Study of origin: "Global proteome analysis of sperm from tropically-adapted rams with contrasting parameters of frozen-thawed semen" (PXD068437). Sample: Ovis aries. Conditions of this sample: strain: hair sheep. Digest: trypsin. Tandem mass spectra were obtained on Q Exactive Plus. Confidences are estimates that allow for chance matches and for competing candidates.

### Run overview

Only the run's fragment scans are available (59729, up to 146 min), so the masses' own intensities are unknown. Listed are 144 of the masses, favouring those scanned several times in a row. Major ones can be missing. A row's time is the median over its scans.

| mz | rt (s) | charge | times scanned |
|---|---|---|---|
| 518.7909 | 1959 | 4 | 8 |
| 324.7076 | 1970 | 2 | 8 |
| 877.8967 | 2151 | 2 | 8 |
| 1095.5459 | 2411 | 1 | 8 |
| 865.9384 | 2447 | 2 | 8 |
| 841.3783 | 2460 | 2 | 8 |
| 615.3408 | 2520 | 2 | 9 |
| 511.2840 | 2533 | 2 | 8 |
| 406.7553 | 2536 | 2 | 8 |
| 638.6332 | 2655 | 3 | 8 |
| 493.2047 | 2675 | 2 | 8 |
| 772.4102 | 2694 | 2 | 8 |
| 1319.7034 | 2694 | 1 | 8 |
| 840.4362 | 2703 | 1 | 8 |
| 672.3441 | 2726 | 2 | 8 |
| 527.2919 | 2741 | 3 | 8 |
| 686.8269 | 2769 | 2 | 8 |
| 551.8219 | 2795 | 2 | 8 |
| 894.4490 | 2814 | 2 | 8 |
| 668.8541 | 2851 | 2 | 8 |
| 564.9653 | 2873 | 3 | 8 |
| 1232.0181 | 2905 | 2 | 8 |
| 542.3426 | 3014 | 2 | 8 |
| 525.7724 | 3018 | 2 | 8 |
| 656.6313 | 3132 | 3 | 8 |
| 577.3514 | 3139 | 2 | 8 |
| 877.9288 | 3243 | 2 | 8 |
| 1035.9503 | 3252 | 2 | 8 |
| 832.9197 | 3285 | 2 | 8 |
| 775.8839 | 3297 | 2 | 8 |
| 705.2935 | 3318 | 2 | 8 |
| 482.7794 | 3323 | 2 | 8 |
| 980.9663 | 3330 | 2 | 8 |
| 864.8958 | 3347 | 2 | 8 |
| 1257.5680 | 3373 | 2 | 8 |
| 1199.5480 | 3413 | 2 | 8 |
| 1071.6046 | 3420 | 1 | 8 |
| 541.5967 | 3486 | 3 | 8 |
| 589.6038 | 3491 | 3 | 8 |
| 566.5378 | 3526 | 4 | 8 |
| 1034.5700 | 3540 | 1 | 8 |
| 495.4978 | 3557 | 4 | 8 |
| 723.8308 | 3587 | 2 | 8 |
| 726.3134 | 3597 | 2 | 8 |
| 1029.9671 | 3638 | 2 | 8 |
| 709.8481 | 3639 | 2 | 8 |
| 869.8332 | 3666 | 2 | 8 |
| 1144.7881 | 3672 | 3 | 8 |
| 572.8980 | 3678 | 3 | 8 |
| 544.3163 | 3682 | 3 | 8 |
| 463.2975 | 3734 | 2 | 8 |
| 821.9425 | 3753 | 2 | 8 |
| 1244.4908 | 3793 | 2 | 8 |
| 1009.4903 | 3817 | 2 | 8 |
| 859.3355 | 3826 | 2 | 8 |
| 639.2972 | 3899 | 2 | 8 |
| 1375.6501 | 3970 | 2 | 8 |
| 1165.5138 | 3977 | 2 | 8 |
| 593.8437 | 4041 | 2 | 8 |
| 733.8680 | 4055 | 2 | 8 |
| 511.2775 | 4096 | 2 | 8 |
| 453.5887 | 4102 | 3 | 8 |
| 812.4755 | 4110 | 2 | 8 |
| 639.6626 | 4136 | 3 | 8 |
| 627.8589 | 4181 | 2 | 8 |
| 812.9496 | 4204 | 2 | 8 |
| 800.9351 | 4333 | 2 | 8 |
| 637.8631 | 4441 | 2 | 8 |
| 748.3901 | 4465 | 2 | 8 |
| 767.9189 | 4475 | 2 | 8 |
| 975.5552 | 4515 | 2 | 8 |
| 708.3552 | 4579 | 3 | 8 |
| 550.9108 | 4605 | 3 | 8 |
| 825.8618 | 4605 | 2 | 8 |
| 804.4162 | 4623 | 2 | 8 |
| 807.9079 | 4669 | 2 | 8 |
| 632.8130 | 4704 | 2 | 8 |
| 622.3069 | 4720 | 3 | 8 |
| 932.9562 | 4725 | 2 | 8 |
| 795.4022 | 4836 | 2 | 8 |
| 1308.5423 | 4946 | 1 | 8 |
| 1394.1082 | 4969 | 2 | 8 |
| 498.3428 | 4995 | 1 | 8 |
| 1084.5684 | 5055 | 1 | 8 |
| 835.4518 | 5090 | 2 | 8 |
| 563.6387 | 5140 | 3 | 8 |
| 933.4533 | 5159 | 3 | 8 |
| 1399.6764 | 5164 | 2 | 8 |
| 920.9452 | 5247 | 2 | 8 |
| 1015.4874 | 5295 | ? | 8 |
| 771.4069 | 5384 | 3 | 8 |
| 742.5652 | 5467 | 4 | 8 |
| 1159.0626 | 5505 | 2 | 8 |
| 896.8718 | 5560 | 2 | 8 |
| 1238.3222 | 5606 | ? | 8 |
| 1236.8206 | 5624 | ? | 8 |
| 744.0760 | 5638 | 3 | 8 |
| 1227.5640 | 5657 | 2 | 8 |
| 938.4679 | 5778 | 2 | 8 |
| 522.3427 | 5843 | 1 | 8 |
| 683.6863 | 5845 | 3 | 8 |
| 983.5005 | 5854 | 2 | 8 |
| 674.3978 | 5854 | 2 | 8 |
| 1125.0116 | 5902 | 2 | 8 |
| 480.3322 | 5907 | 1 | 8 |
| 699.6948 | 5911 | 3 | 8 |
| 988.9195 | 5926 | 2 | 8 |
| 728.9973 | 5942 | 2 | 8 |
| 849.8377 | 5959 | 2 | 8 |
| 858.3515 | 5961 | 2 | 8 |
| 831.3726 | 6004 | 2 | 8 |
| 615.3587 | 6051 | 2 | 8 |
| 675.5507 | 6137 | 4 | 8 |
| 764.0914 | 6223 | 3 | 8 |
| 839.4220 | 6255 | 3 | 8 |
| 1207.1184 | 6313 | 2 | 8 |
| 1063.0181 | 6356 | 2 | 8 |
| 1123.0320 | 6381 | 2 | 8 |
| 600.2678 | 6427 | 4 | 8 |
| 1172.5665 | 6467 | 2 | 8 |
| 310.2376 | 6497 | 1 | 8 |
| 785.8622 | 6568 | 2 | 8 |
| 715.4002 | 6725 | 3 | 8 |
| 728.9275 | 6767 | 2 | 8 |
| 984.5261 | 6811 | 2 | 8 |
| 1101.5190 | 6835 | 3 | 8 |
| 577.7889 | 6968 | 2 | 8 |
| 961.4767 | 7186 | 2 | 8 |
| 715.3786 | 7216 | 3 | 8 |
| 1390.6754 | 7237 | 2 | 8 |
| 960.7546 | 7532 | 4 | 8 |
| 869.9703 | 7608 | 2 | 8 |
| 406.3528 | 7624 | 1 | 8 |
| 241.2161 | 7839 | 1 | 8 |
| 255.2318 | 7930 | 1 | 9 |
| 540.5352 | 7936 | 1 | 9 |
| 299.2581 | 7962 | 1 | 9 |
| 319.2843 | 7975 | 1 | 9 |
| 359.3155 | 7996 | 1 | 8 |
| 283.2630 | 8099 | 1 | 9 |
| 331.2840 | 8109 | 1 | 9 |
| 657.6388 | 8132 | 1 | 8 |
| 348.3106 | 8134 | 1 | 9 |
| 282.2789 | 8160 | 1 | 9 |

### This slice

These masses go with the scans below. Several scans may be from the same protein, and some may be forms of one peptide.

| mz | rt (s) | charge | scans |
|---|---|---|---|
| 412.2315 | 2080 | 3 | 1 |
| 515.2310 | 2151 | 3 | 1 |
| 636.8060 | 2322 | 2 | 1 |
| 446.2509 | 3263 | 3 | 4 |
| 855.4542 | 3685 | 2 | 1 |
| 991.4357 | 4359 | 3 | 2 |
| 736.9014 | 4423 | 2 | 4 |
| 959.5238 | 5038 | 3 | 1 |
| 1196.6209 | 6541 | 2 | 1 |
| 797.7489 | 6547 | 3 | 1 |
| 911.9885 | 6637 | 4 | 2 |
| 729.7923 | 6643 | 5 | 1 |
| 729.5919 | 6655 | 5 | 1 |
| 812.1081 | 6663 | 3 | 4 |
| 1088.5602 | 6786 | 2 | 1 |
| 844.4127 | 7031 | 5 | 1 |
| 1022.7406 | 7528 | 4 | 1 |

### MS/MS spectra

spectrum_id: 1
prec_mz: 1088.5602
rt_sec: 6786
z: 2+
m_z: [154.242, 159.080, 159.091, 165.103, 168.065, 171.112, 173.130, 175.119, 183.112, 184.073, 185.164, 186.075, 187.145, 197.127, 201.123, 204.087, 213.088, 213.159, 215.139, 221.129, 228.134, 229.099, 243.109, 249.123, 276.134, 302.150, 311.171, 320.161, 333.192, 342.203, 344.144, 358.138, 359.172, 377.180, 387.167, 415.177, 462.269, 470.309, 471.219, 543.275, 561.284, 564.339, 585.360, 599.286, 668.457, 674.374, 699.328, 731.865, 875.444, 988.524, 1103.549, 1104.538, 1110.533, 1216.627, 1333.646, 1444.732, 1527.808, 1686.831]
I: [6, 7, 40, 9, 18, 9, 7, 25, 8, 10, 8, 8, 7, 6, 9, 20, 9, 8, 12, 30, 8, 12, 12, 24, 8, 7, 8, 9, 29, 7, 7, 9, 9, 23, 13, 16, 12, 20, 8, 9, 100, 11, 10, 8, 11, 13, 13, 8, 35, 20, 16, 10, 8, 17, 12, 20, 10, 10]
Annotation:
333.19 → y2
561.28 → y4
674.37 → y5
875.44 → y7
988.52 → y8
1103.55 → y9
1216.63 → y10
1444.73 → y12
1686.83 → y14
249.12 → b2
320.16 → b3
377.18 → b4
543.28 → y9-18(2+)
302.15 → b3-18
359.17 → b4-18
221.13 → a2
171.11 → GI internal
183.11 → IS-18 internal
201.12 → IS internal
228.13 → IN internal
229.10 → PM internal
243.11 → NQ internal
276.13 → FAG internal
342.20 → DLL internal
415.18 → PMW internal
471.22 → INQD internal
159.09 → imm(W)
Ranking:
1. TFAGINQDLLDISNLPMWK: 0.99
Source protein: Dynein axonemal heavy chain 8 (DNAH8, A0AC11BHY2)

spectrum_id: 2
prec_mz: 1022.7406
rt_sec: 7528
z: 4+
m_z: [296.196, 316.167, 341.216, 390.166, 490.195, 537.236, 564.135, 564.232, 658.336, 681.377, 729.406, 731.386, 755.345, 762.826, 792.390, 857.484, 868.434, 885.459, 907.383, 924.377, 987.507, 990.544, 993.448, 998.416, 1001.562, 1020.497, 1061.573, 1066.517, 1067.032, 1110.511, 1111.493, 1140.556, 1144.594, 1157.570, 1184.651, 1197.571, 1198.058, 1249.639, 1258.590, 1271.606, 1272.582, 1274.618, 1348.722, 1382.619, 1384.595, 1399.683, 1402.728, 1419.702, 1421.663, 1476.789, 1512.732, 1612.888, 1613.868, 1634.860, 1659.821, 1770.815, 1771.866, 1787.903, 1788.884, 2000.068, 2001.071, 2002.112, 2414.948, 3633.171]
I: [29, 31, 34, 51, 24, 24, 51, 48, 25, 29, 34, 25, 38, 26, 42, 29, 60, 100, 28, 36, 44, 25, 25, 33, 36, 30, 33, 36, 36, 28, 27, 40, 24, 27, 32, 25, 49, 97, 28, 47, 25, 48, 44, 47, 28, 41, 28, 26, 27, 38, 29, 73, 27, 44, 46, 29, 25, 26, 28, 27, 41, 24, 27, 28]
Annotation:
792.39 → y6
1020.50 → y8
1157.57 → y9
1271.61 → y10
1399.68 → y11
1512.73 → y12
1659.82 → y13
1787.90 → y14
987.51 → y16(2+)
1066.52 → y18(2+)
1197.57 → y20(2+)
658.34 → b6
885.46 → b8
1274.62 → b11
1421.66 → b12
1140.56 → y9-17
1382.62 → y11-17
1770.82 → y14-17
755.35 → b7-17
868.43 → b8-17
390.17 → PYE internal
537.24 → PYEF internal
Ranking:
1. FGPLGWNIPYEFNSADFSASVQFIQNHLDEC(cam)DIKK picked at isotope +1: 0.90
Source protein: Dynein axonemal heavy chain 8 (DNAH8, A0AC11BHY2)

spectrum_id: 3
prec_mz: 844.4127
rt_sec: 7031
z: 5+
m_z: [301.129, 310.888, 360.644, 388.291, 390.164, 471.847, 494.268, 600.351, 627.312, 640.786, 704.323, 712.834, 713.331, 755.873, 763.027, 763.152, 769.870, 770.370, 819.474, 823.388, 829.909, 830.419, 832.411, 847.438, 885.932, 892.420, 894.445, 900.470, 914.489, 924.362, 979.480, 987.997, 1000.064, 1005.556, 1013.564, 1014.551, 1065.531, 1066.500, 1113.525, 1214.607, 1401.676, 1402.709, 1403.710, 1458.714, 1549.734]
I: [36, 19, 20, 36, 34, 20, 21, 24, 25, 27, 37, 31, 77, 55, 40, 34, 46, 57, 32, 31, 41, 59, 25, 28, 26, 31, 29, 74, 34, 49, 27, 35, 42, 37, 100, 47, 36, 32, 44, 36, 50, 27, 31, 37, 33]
Annotation:
388.29 → y3
830.42 → y13(2+)
894.45 → y14(2+)
600.35 → b6
900.47 → b8
1013.56 → b9
1402.71 → b12
832.41 → b14(2+)
1214.61 → b22(2+)
627.31 → y10-18(2+)
885.93 → y14-17(2+)
390.16 → PYE internal
1403.71 → b12 13C
Ranking:
1. KFGPLGWNIPYEFNSADFSASVQFIQNHLDEC(cam)DIKK picked at isotope +3: 0.55
Source protein: Dynein axonemal heavy chain 8 (DNAH8, A0AC11BHY2), if the peptide is right

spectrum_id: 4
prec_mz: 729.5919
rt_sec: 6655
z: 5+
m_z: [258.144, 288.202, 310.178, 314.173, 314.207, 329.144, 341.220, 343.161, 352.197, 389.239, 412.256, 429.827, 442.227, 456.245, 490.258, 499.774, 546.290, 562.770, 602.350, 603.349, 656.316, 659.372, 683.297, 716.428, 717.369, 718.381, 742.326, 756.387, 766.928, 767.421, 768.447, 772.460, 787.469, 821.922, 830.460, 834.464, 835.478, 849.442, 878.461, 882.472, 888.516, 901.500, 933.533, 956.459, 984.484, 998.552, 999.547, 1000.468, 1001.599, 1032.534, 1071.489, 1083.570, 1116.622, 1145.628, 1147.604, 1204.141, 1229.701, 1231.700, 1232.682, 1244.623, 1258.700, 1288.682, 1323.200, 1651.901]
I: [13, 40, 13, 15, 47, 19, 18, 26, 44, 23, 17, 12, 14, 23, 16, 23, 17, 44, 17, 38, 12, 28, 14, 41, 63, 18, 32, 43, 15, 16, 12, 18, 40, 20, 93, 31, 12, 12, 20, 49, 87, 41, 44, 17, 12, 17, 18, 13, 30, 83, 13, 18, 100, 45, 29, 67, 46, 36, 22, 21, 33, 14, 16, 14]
Annotation:
389.24 → y3
602.35 → y5
717.37 → y6
830.46 → y7
901.50 → y8
998.55 → y9
499.77 → y9(2+)
352.20 → b3
683.30 → b6
766.93 → b14(2+)
1323.20 → b23(2+)
882.47 → b23(3+)
258.14 → y2-18
1288.68 → b12-18
314.21 → LSL internal
329.14 → DNV internal
343.16 → LDN internal
442.23 → LDNV internal
456.25 → NVLE internal
603.35 → y5 13C
Ranking:
1. THLEDSLSLGRPLLIEDIREELDPALDNVLEK picked at isotope +1: 0.90
Source protein: Dynein axonemal heavy chain 8 (DNAH8, A0AC11BHY2)

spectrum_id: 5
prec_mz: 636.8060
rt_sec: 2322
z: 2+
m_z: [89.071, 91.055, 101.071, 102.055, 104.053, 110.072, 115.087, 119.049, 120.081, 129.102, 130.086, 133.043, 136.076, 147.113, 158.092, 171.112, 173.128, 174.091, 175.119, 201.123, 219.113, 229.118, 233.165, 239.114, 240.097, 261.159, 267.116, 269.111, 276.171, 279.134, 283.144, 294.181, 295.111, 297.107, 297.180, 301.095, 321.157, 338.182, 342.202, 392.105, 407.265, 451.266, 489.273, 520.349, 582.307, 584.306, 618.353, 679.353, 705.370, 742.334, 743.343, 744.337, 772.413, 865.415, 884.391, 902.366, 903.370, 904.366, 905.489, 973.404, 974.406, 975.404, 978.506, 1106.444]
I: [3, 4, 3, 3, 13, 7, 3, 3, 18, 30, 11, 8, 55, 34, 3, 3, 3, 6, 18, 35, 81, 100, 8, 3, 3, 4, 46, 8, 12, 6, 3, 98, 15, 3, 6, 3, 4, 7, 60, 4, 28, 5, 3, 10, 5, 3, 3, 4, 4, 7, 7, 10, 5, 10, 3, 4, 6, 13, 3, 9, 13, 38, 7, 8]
Annotation:
175.12 → y1
679.35 → y6
865.42 → y8
978.51 → y9
295.11 → b2
158.09 → y1-17
267.12 → a2
101.07 → imm(Q)
102.06 → imm(E)
104.05 → imm(M)
136.08 → imm(Y)
Ranking:
1. YMIGEVQYGGR: 0.90
Source protein: Dynein axonemal heavy chain 8 (DNAH8, A0AC11BHY2)

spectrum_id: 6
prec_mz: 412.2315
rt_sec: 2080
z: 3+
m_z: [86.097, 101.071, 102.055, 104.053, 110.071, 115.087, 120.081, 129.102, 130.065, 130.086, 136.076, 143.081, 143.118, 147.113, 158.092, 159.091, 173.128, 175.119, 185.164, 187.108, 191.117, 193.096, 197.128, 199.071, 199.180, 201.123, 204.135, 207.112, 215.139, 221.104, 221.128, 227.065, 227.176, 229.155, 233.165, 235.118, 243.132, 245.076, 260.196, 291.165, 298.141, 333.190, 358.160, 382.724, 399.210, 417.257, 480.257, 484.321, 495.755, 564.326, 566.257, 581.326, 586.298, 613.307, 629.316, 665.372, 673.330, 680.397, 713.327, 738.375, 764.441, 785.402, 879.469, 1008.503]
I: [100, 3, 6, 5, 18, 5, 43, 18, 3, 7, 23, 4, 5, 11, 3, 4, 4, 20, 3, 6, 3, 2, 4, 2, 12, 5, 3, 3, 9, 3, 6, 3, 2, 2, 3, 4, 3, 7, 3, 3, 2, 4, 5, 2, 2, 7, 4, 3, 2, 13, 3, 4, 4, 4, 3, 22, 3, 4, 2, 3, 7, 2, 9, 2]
Annotation:
175.12 → y1
417.26 → y3
564.33 → y4
665.37 → y5
333.19 → y5(2+)
764.44 → y6
382.72 → y6(2+)
879.47 → y7
1008.50 → y8
227.18 → b2
158.09 → y1-17
495.76 → y8-18(2+)
199.18 → a2
173.13 → VT-28 internal
201.12 → VT internal
215.14 → LE-28 internal
227.07 → ED-18 internal
243.13 → LE internal
245.08 → ED internal
358.16 → LED internal
86.10 → imm(L/I)
102.06 → imm(E)
120.08 → imm(F)
Ranking:
1. LLEDVTFNKR: 0.99
Source protein: Dynein axonemal heavy chain 8 (DNAH8, A0AC11BHY2)

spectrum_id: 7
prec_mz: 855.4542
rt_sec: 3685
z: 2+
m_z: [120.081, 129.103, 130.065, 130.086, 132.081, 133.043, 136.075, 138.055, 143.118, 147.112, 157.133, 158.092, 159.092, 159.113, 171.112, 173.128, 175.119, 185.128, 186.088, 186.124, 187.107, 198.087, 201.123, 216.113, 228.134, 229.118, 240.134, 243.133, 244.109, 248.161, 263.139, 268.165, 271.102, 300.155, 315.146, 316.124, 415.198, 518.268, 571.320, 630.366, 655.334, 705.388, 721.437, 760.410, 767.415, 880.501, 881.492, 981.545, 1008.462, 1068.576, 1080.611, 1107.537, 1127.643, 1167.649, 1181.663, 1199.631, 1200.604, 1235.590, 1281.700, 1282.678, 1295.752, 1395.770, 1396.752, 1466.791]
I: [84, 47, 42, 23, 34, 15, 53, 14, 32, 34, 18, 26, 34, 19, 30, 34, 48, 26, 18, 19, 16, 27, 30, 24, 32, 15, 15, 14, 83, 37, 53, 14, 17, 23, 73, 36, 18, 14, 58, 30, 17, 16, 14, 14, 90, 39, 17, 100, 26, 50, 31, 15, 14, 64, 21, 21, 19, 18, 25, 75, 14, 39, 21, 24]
Annotation:
175.12 → y1
630.37 → y5
767.42 → y6
880.50 → y7
981.55 → y8
1080.61 → y9
1167.65 → y10
1282.68 → y11
1395.77 → y12
1466.79 → y13
244.11 → b2
315.15 → b3
158.09 → y1-17
216.11 → a2
300.16 → ALD internal
159.09 → imm(W)
Ranking:
1. GWALDSVTIHNEVLR: 0.99
Source protein: Dynein axonemal heavy chain 8 (DNAH8, A0AC11BHY2)

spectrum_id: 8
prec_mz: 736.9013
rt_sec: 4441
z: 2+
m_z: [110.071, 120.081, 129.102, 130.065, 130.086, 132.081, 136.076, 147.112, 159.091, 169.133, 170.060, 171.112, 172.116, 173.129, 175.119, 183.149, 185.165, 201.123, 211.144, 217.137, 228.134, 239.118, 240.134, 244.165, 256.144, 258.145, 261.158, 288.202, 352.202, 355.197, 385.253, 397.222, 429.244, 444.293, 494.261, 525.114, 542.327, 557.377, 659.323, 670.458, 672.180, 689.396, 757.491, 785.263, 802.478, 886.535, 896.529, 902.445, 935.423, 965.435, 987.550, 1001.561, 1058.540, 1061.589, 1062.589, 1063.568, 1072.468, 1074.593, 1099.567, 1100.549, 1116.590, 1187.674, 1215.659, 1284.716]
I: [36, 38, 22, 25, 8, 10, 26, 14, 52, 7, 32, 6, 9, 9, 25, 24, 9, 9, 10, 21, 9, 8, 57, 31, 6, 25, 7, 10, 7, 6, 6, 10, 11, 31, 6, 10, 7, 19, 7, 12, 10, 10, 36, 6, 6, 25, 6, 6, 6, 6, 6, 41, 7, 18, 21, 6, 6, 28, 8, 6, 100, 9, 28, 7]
Annotation:
175.12 → y1
288.20 → y2
444.29 → y4
557.38 → y5
670.46 → y6
757.49 → y7
886.54 → y8
1001.56 → y9
1116.59 → y10
1215.66 → y11
258.15 → b3
1099.57 → y10-17
240.13 → b3-18
Ranking:
1. GSLVDDESLIGVLR: 0.99
Source protein: Dynein axonemal heavy chain 8 (DNAH8, A0AC11BHY2)
Apparently also in the isolation window: WPISGQLFLGQPK/2 at m/z 735.91, with y1 147.11, y2 244.17, b3 397.22, y4 429.24, y5 542.33, y6 689.40, y7 802.48, y10 1074.59, y11 1187.67

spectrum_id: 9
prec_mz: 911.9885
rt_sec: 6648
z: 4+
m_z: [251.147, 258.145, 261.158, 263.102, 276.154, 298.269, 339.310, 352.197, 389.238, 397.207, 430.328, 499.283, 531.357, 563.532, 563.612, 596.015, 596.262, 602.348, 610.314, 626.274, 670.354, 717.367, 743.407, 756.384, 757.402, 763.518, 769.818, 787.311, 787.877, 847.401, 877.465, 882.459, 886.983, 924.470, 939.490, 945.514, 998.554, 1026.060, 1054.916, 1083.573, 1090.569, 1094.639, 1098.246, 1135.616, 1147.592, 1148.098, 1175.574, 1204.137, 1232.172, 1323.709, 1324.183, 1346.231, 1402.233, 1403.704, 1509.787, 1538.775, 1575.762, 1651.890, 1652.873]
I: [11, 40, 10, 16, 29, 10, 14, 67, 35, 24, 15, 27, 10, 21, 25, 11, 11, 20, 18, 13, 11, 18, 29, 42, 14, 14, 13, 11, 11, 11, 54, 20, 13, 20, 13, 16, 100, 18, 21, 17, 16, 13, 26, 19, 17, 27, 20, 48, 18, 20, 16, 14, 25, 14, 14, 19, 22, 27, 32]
Annotation:
276.15 → y2
389.24 → y3
602.35 → y5
717.37 → y6
998.55 → y9
877.47 → y15(2+)
1054.92 → y28(3+)
1135.62 → y30(3+)
352.20 → b3
596.26 → b5
945.51 → b17(2+)
882.46 → b23(3+)
258.15 → y2-18
397.21 → LDPA internal
610.31 → PALDNV internal
Ranking:
1. THLEDSLSLGRPLLIEDIREELDPALDNVLEK picked at isotope +2: 0.90
Source protein: Dynein axonemal heavy chain 8 (DNAH8, A0AC11BHY2)

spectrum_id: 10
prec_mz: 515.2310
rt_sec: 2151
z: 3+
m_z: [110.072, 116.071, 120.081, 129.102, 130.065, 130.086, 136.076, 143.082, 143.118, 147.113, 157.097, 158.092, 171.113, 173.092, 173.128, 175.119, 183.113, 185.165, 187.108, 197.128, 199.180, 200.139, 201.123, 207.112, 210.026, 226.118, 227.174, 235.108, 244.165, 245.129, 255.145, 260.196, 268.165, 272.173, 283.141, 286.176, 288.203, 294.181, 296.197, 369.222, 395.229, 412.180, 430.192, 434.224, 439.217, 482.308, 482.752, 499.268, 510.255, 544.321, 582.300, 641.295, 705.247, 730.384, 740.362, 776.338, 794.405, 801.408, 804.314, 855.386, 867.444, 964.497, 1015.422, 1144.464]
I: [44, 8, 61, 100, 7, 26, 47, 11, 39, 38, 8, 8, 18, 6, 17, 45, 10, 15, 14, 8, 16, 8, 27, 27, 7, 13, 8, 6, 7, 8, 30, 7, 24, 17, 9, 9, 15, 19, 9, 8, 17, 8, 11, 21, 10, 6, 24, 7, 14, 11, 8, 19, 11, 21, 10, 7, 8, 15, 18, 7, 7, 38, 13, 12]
Annotation:
147.11 → y1
294.18 → y2
395.23 → y3
510.26 → y4
641.30 → y5
740.36 → y6
855.39 → y7
1015.42 → y8
1144.46 → y9
157.10 → b2
804.31 → b7
130.09 → y1-17
129.10 → a2
430.19 → GDKE internal
120.08 → imm(F)
Ranking:
1. VGDKEC(cam)DVMDTFK: 0.99
Source protein: Dynein axonemal heavy chain 8 (DNAH8, A0AC11BHY2)

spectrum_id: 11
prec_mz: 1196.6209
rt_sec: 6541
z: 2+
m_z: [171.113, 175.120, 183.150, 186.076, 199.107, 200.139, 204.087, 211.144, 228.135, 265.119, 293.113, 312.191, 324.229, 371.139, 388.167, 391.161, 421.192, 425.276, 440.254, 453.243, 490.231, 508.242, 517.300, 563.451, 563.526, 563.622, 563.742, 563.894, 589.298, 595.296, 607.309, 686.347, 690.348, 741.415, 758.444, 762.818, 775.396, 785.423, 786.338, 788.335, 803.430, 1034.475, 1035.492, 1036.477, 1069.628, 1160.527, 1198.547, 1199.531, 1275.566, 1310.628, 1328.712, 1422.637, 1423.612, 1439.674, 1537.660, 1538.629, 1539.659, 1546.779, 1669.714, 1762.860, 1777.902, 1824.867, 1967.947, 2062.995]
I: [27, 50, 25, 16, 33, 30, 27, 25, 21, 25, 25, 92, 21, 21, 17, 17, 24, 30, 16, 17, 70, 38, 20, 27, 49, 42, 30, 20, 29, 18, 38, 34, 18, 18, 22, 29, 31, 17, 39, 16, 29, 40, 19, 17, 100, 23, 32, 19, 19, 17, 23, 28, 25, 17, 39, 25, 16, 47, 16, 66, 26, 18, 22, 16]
Annotation:
517.30 → y5
758.44 → y7
1069.63 → y10
1328.71 → y13
1546.78 → y15
199.11 → b2
312.19 → b3
425.28 → b4
200.14 → y2-18
741.42 → y7-17
2063.00 → y19-17
171.11 → a2
324.23 → PLI internal
421.19 → IC(cam)F internal
440.25 → PTIQ internal
Ranking:
1. TPLIC(cam)FLSMGSDPTIQIDALAK picked at isotope +1: 0.90
Source protein: Dynein axonemal heavy chain 8 (DNAH8, A0AC11BHY2)

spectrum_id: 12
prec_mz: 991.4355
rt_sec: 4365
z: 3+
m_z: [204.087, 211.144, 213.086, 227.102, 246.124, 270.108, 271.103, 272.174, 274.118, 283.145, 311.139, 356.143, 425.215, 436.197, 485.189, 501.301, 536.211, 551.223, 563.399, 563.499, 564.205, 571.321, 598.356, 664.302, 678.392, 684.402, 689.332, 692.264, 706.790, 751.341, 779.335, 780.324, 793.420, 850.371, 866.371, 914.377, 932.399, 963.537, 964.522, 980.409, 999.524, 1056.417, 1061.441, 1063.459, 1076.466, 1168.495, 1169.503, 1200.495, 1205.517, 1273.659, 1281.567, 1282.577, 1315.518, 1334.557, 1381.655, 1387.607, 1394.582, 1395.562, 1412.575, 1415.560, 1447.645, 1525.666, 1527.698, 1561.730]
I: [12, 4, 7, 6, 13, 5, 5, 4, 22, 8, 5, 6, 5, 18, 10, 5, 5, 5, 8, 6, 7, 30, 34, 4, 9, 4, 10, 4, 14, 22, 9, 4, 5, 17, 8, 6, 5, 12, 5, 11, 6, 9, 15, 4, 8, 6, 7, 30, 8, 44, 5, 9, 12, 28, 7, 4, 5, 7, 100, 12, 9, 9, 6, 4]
Annotation:
436.20 → y3
551.22 → y4
751.34 → y6
866.37 → y7
980.41 → y8
1200.50 → y10
1315.52 → y11
1412.58 → y12
706.79 → y12(2+)
1525.67 → y13
274.12 → b2
536.21 → b4
664.30 → b5
779.34 → b6
850.37 → b7
1076.47 → b9
1205.52 → b10
1334.56 → b11
1447.65 → b12
246.12 → a2
211.14 → IP internal
213.09 → PD internal
227.10 → PE internal
270.11 → PDG internal
356.14 → PEE internal
485.19 → PEEE internal
Ranking:
1. SWFDKDAPEEEIIPDGYNDSLDTC(cam)R: 0.99
Source protein: Dynein axonemal heavy chain 8 (DNAH8, A0AC11BHY2)

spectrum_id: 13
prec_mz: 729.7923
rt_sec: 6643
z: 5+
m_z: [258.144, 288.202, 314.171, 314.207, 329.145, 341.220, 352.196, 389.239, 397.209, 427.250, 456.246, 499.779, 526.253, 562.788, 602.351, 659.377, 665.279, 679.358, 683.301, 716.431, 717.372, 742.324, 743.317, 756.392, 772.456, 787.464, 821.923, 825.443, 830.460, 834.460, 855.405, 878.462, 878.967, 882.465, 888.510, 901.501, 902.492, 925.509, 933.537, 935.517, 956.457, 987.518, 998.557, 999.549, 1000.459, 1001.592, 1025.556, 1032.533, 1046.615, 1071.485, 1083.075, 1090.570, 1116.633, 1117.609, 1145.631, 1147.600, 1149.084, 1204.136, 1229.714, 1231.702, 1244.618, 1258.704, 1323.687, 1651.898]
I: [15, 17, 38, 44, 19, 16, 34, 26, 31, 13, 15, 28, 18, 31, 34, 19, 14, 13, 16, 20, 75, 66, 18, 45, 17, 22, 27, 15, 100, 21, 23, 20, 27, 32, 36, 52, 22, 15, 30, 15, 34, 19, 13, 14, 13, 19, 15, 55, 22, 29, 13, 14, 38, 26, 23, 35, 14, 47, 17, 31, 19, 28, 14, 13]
Annotation:
389.24 → y3
602.35 → y5
717.37 → y6
830.46 → y7
901.50 → y8
998.56 → y9
499.78 → y9(2+)
352.20 → b3
683.30 → b6
882.47 → b23(3+)
258.14 → y2-18
665.28 → b6-18
314.21 → LSL internal
329.15 → DNV internal
397.21 → LDPA internal
456.25 → NVLE internal
Ranking:
1. THLEDSLSLGRPLLIEDIREELDPALDNVLEK picked at isotope +2: 0.90
Source protein: Dynein axonemal heavy chain 8 (DNAH8, A0AC11BHY2)

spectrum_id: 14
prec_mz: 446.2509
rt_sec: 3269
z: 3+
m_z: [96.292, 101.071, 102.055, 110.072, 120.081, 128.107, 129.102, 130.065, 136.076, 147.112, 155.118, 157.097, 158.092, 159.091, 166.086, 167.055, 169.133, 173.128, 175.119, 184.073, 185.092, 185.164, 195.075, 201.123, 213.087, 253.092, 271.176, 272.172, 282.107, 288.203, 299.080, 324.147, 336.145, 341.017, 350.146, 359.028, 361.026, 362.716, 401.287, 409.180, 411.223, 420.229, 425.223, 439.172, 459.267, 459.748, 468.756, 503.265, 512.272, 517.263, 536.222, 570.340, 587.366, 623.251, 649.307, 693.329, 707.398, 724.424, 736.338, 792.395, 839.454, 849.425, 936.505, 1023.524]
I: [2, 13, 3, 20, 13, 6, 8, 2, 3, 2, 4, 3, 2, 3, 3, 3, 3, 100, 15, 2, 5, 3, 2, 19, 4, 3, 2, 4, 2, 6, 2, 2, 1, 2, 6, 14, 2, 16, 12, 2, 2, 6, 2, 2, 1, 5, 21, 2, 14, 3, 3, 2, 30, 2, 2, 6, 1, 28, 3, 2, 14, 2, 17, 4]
Annotation:
175.12 → y1
288.20 → y2
401.29 → y3
587.37 → y4
724.42 → y5
362.72 → y5(2+)
839.45 → y6
420.23 → y6(2+)
936.51 → y7
468.76 → y7(2+)
512.27 → y8(2+)
201.12 → b2
158.09 → y1-17
271.18 → y2-17
570.34 → y4-17
707.40 → y5-17
411.22 → y6-18(2+)
459.75 → y7-18(2+)
503.27 → y8-18(2+)
173.13 → a2
157.10 → SP-28 internal
185.09 → SP internal
213.09 → PD internal
253.09 → DH internal
324.15 → HW internal
350.15 → PDH internal
439.17 → DHW internal
536.22 → PDHW internal
649.31 → PDHWI internal
110.07 → imm(H)
159.09 → imm(W)
Ranking:
1. TVLSPDHWILR: 0.99
Source protein: Dynein axonemal heavy chain 8 (DNAH8, A0AC11BHY2)

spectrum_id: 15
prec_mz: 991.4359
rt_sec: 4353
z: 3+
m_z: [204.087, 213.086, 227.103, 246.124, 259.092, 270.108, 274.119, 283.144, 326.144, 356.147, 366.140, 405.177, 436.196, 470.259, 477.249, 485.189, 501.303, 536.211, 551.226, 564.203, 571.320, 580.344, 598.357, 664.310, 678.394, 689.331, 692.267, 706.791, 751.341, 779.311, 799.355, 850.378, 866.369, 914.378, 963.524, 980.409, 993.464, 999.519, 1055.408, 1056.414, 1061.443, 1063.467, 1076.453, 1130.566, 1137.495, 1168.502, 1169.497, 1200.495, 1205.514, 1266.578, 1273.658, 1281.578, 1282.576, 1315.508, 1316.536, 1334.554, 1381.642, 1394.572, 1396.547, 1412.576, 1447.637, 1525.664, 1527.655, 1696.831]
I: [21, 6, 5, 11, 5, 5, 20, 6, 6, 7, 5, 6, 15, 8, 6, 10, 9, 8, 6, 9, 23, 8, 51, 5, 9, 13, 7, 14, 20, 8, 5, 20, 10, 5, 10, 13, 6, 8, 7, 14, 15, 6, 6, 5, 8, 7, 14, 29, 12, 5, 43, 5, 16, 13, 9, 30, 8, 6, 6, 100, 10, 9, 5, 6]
Same precursor as scan 12 and at about the same time. The peaks in common include scan 12's y6, y7, y8, y10, y11, y12, y12(2+) and y13.
Annotation:
436.20 → y3
551.23 → y4
751.34 → y6
866.37 → y7
980.41 → y8
1200.50 → y10
1315.51 → y11
1412.58 → y12
706.79 → y12(2+)
1525.66 → y13
274.12 → b2
536.21 → b4
664.31 → b5
850.38 → b7
1205.51 → b10
1334.55 → b11
1447.64 → b12
1394.57 → y12-18
1316.54 → b11-18
246.12 → a2
213.09 → PD internal
227.10 → PE internal
259.09 → EE internal
270.11 → PDG internal
356.15 → PEE internal
485.19 → PEEE internal
Ranking:
1. SWFDKDAPEEEIIPDGYNDSLDTC(cam)R: 0.99
Source protein: Dynein axonemal heavy chain 8 (DNAH8, A0AC11BHY2)

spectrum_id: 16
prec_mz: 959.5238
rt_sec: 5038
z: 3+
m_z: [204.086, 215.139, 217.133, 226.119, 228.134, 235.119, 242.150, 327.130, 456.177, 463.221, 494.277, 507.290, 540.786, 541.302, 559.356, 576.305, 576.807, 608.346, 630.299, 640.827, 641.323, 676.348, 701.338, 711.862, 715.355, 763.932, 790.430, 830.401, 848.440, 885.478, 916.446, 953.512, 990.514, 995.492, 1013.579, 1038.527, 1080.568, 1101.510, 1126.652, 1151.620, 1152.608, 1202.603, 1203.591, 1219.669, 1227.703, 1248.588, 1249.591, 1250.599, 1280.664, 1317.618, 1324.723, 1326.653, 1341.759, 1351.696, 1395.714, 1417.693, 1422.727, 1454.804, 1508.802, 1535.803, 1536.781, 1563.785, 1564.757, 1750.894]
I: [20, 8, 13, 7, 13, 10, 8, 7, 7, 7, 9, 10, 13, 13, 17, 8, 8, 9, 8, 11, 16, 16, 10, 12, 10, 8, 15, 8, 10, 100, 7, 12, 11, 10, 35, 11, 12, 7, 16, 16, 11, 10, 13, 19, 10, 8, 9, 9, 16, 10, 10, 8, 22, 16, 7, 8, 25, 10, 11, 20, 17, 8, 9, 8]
Annotation:
559.36 → y5
885.48 → y8
1013.58 → y9
507.29 → y9(2+)
1126.65 → y10
1227.70 → y11
1341.76 → y12
541.30 → b5
1080.57 → b10
540.79 → b10(2+)
1151.62 → b11
576.31 → b11(2+)
1280.66 → b12
640.83 → b12(2+)
1351.70 → b13
676.35 → b13(2+)
1422.73 → b14
711.86 → b14(2+)
1535.80 → b15
1750.89 → b17
1324.72 → y12-17
790.43 → y15-17(2+)
215.14 → a2
953.51 → precursor-18(3+)
228.13 → LN internal
327.13 → PND internal
576.81 → b11(2+) 13C
641.32 → b12(2+) 13C
Ranking:
1. LEAARPALEEAEAALNTIKPNDIATVR: 0.90
Source protein: Dynein axonemal heavy chain 8 (DNAH8, A0AC11BHY2)

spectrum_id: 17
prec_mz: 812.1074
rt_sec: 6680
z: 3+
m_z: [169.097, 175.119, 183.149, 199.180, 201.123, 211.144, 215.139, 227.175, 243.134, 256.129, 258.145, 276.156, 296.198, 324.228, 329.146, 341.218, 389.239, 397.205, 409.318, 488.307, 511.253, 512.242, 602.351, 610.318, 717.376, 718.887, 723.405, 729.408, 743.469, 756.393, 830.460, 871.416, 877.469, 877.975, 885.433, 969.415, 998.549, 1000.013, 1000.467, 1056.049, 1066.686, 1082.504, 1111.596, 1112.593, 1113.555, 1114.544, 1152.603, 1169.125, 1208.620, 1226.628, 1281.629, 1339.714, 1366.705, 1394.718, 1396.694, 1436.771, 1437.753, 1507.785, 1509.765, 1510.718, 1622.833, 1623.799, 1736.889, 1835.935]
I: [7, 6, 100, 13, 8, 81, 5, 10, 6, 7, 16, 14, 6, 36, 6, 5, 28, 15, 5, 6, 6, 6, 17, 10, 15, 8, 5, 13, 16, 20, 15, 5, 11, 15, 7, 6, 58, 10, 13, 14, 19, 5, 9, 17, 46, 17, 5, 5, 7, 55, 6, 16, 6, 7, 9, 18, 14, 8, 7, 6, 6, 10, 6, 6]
Annotation:
276.16 → y2
389.24 → y3
488.31 → y4
602.35 → y5
717.38 → y6
830.46 → y7
998.55 → y9
877.47 → y15(2+)
1056.05 → y18(2+)
1112.59 → y19(2+)
1169.13 → y20(2+)
211.14 → b2
324.23 → b3
1436.77 → b12
718.89 → b12(2+)
258.15 → y2-18
1622.83 → y14-18
1736.89 → y15-17
183.15 → a2
169.10 → PA internal
199.18 → LL-28 internal
215.14 → IE-28 internal
227.18 → LL internal
243.13 → IE internal
329.15 → DNV internal
397.21 → LDPA internal
511.25 → PALDN internal
610.32 → PALDNV internal
877.98 → y15(2+) 13C
Ranking:
1. PLLIEDIREELDPALDNVLEK: 0.99
Source protein: Dynein axonemal heavy chain 8 (DNAH8, A0AC11BHY2)

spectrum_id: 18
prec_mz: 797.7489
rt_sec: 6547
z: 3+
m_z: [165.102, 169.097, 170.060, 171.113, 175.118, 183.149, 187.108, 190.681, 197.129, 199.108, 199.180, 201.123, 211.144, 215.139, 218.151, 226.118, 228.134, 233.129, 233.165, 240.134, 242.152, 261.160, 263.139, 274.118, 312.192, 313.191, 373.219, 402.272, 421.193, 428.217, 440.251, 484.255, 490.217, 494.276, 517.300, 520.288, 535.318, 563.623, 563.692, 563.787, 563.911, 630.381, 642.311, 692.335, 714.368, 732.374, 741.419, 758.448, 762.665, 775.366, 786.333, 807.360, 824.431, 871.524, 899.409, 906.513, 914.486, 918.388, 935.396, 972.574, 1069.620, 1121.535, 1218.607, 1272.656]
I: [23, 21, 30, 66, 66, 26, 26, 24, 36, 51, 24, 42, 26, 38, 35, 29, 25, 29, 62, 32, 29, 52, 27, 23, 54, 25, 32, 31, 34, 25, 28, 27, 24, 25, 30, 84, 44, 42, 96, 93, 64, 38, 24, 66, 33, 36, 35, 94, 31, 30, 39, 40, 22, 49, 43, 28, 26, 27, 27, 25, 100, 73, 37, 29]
Annotation:
218.15 → y2
402.27 → y4
517.30 → y5
630.38 → y6
758.45 → y7
871.52 → y8
972.57 → y9
1069.62 → y10
535.32 → y10(2+)
199.11 → b2
312.19 → b3
732.37 → b6
201.12 → y2-17
741.42 → y7-17
714.37 → b6-18
914.49 → b8-18
171.11 → a2
421.19 → IC(cam)F internal
428.22 → QIDA internal
440.25 → PTIQ internal
484.26 → PLIC(cam) internal
Ranking:
1. TPLIC(cam)FLSMGSDPTIQIDALAK: 0.99
Source protein: Dynein axonemal heavy chain 8 (DNAH8, A0AC11BHY2)

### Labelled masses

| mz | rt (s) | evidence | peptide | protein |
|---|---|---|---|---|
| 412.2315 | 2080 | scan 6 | LLEDVTFNKR | DNAH8 |
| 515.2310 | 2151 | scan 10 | VGDKEC(cam)DVMDTFK | DNAH8 |
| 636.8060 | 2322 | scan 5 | YMIGEVQYGGR | DNAH8 |
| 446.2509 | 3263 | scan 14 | TVLSPDHWILR | DNAH8 |
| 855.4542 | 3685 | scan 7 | GWALDSVTIHNEVLR | DNAH8 |
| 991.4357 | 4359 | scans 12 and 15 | SWFDKDAPEEEIIPDGYNDSLDTC(cam)R | DNAH8 |
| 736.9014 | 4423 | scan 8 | GSLVDDESLIGVLR | DNAH8 |
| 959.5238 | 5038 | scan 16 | LEAARPALEEAEAALNTIKPNDIATVR | DNAH8 |
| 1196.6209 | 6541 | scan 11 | TPLIC(cam)FLSMGSDPTIQIDALAK picked at isotope +1 | DNAH8 |
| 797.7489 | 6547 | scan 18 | TPLIC(cam)FLSMGSDPTIQIDALAK | DNAH8 |
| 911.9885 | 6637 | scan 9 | THLEDSLSLGRPLLIEDIREELDPALDNVLEK picked at isotope +2 | DNAH8 |
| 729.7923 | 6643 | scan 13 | THLEDSLSLGRPLLIEDIREELDPALDNVLEK picked at isotope +2 | DNAH8 |
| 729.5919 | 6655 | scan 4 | THLEDSLSLGRPLLIEDIREELDPALDNVLEK picked at isotope +1 | DNAH8 |
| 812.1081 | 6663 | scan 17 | PLLIEDIREELDPALDNVLEK | DNAH8 |
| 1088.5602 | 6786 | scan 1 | TFAGINQDLLDISNLPMWK | DNAH8 |
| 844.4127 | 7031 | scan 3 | KFGPLGWNIPYEFNSADFSASVQFIQNHLDEC(cam)DIKK picked at isotope +3 (uncertain) | DNAH8, if the peptide is right |
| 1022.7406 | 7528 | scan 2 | FGPLGWNIPYEFNSADFSASVQFIQNHLDEC(cam)DIKK picked at isotope +1 | DNAH8 |

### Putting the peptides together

- Scans 1, 2, 4, 5, 6, 7, 8, 9, 10, 11, 12, 13, 14, 15, 16, 17 and 18: 13 peptides of Dynein axonemal heavy chain 8 (DNAH8, A0AC11BHY2). These scans cover residues 3388-3414, 3740-3771, 3784-3796, 3851-3860, 3878-3891, 4076-4100, 4148-4169, 4269-4287, 4306-4340, 4349-4359, 4610-4624 and 4711-4721 of its 4730 residues. Scan 3 may belong here too.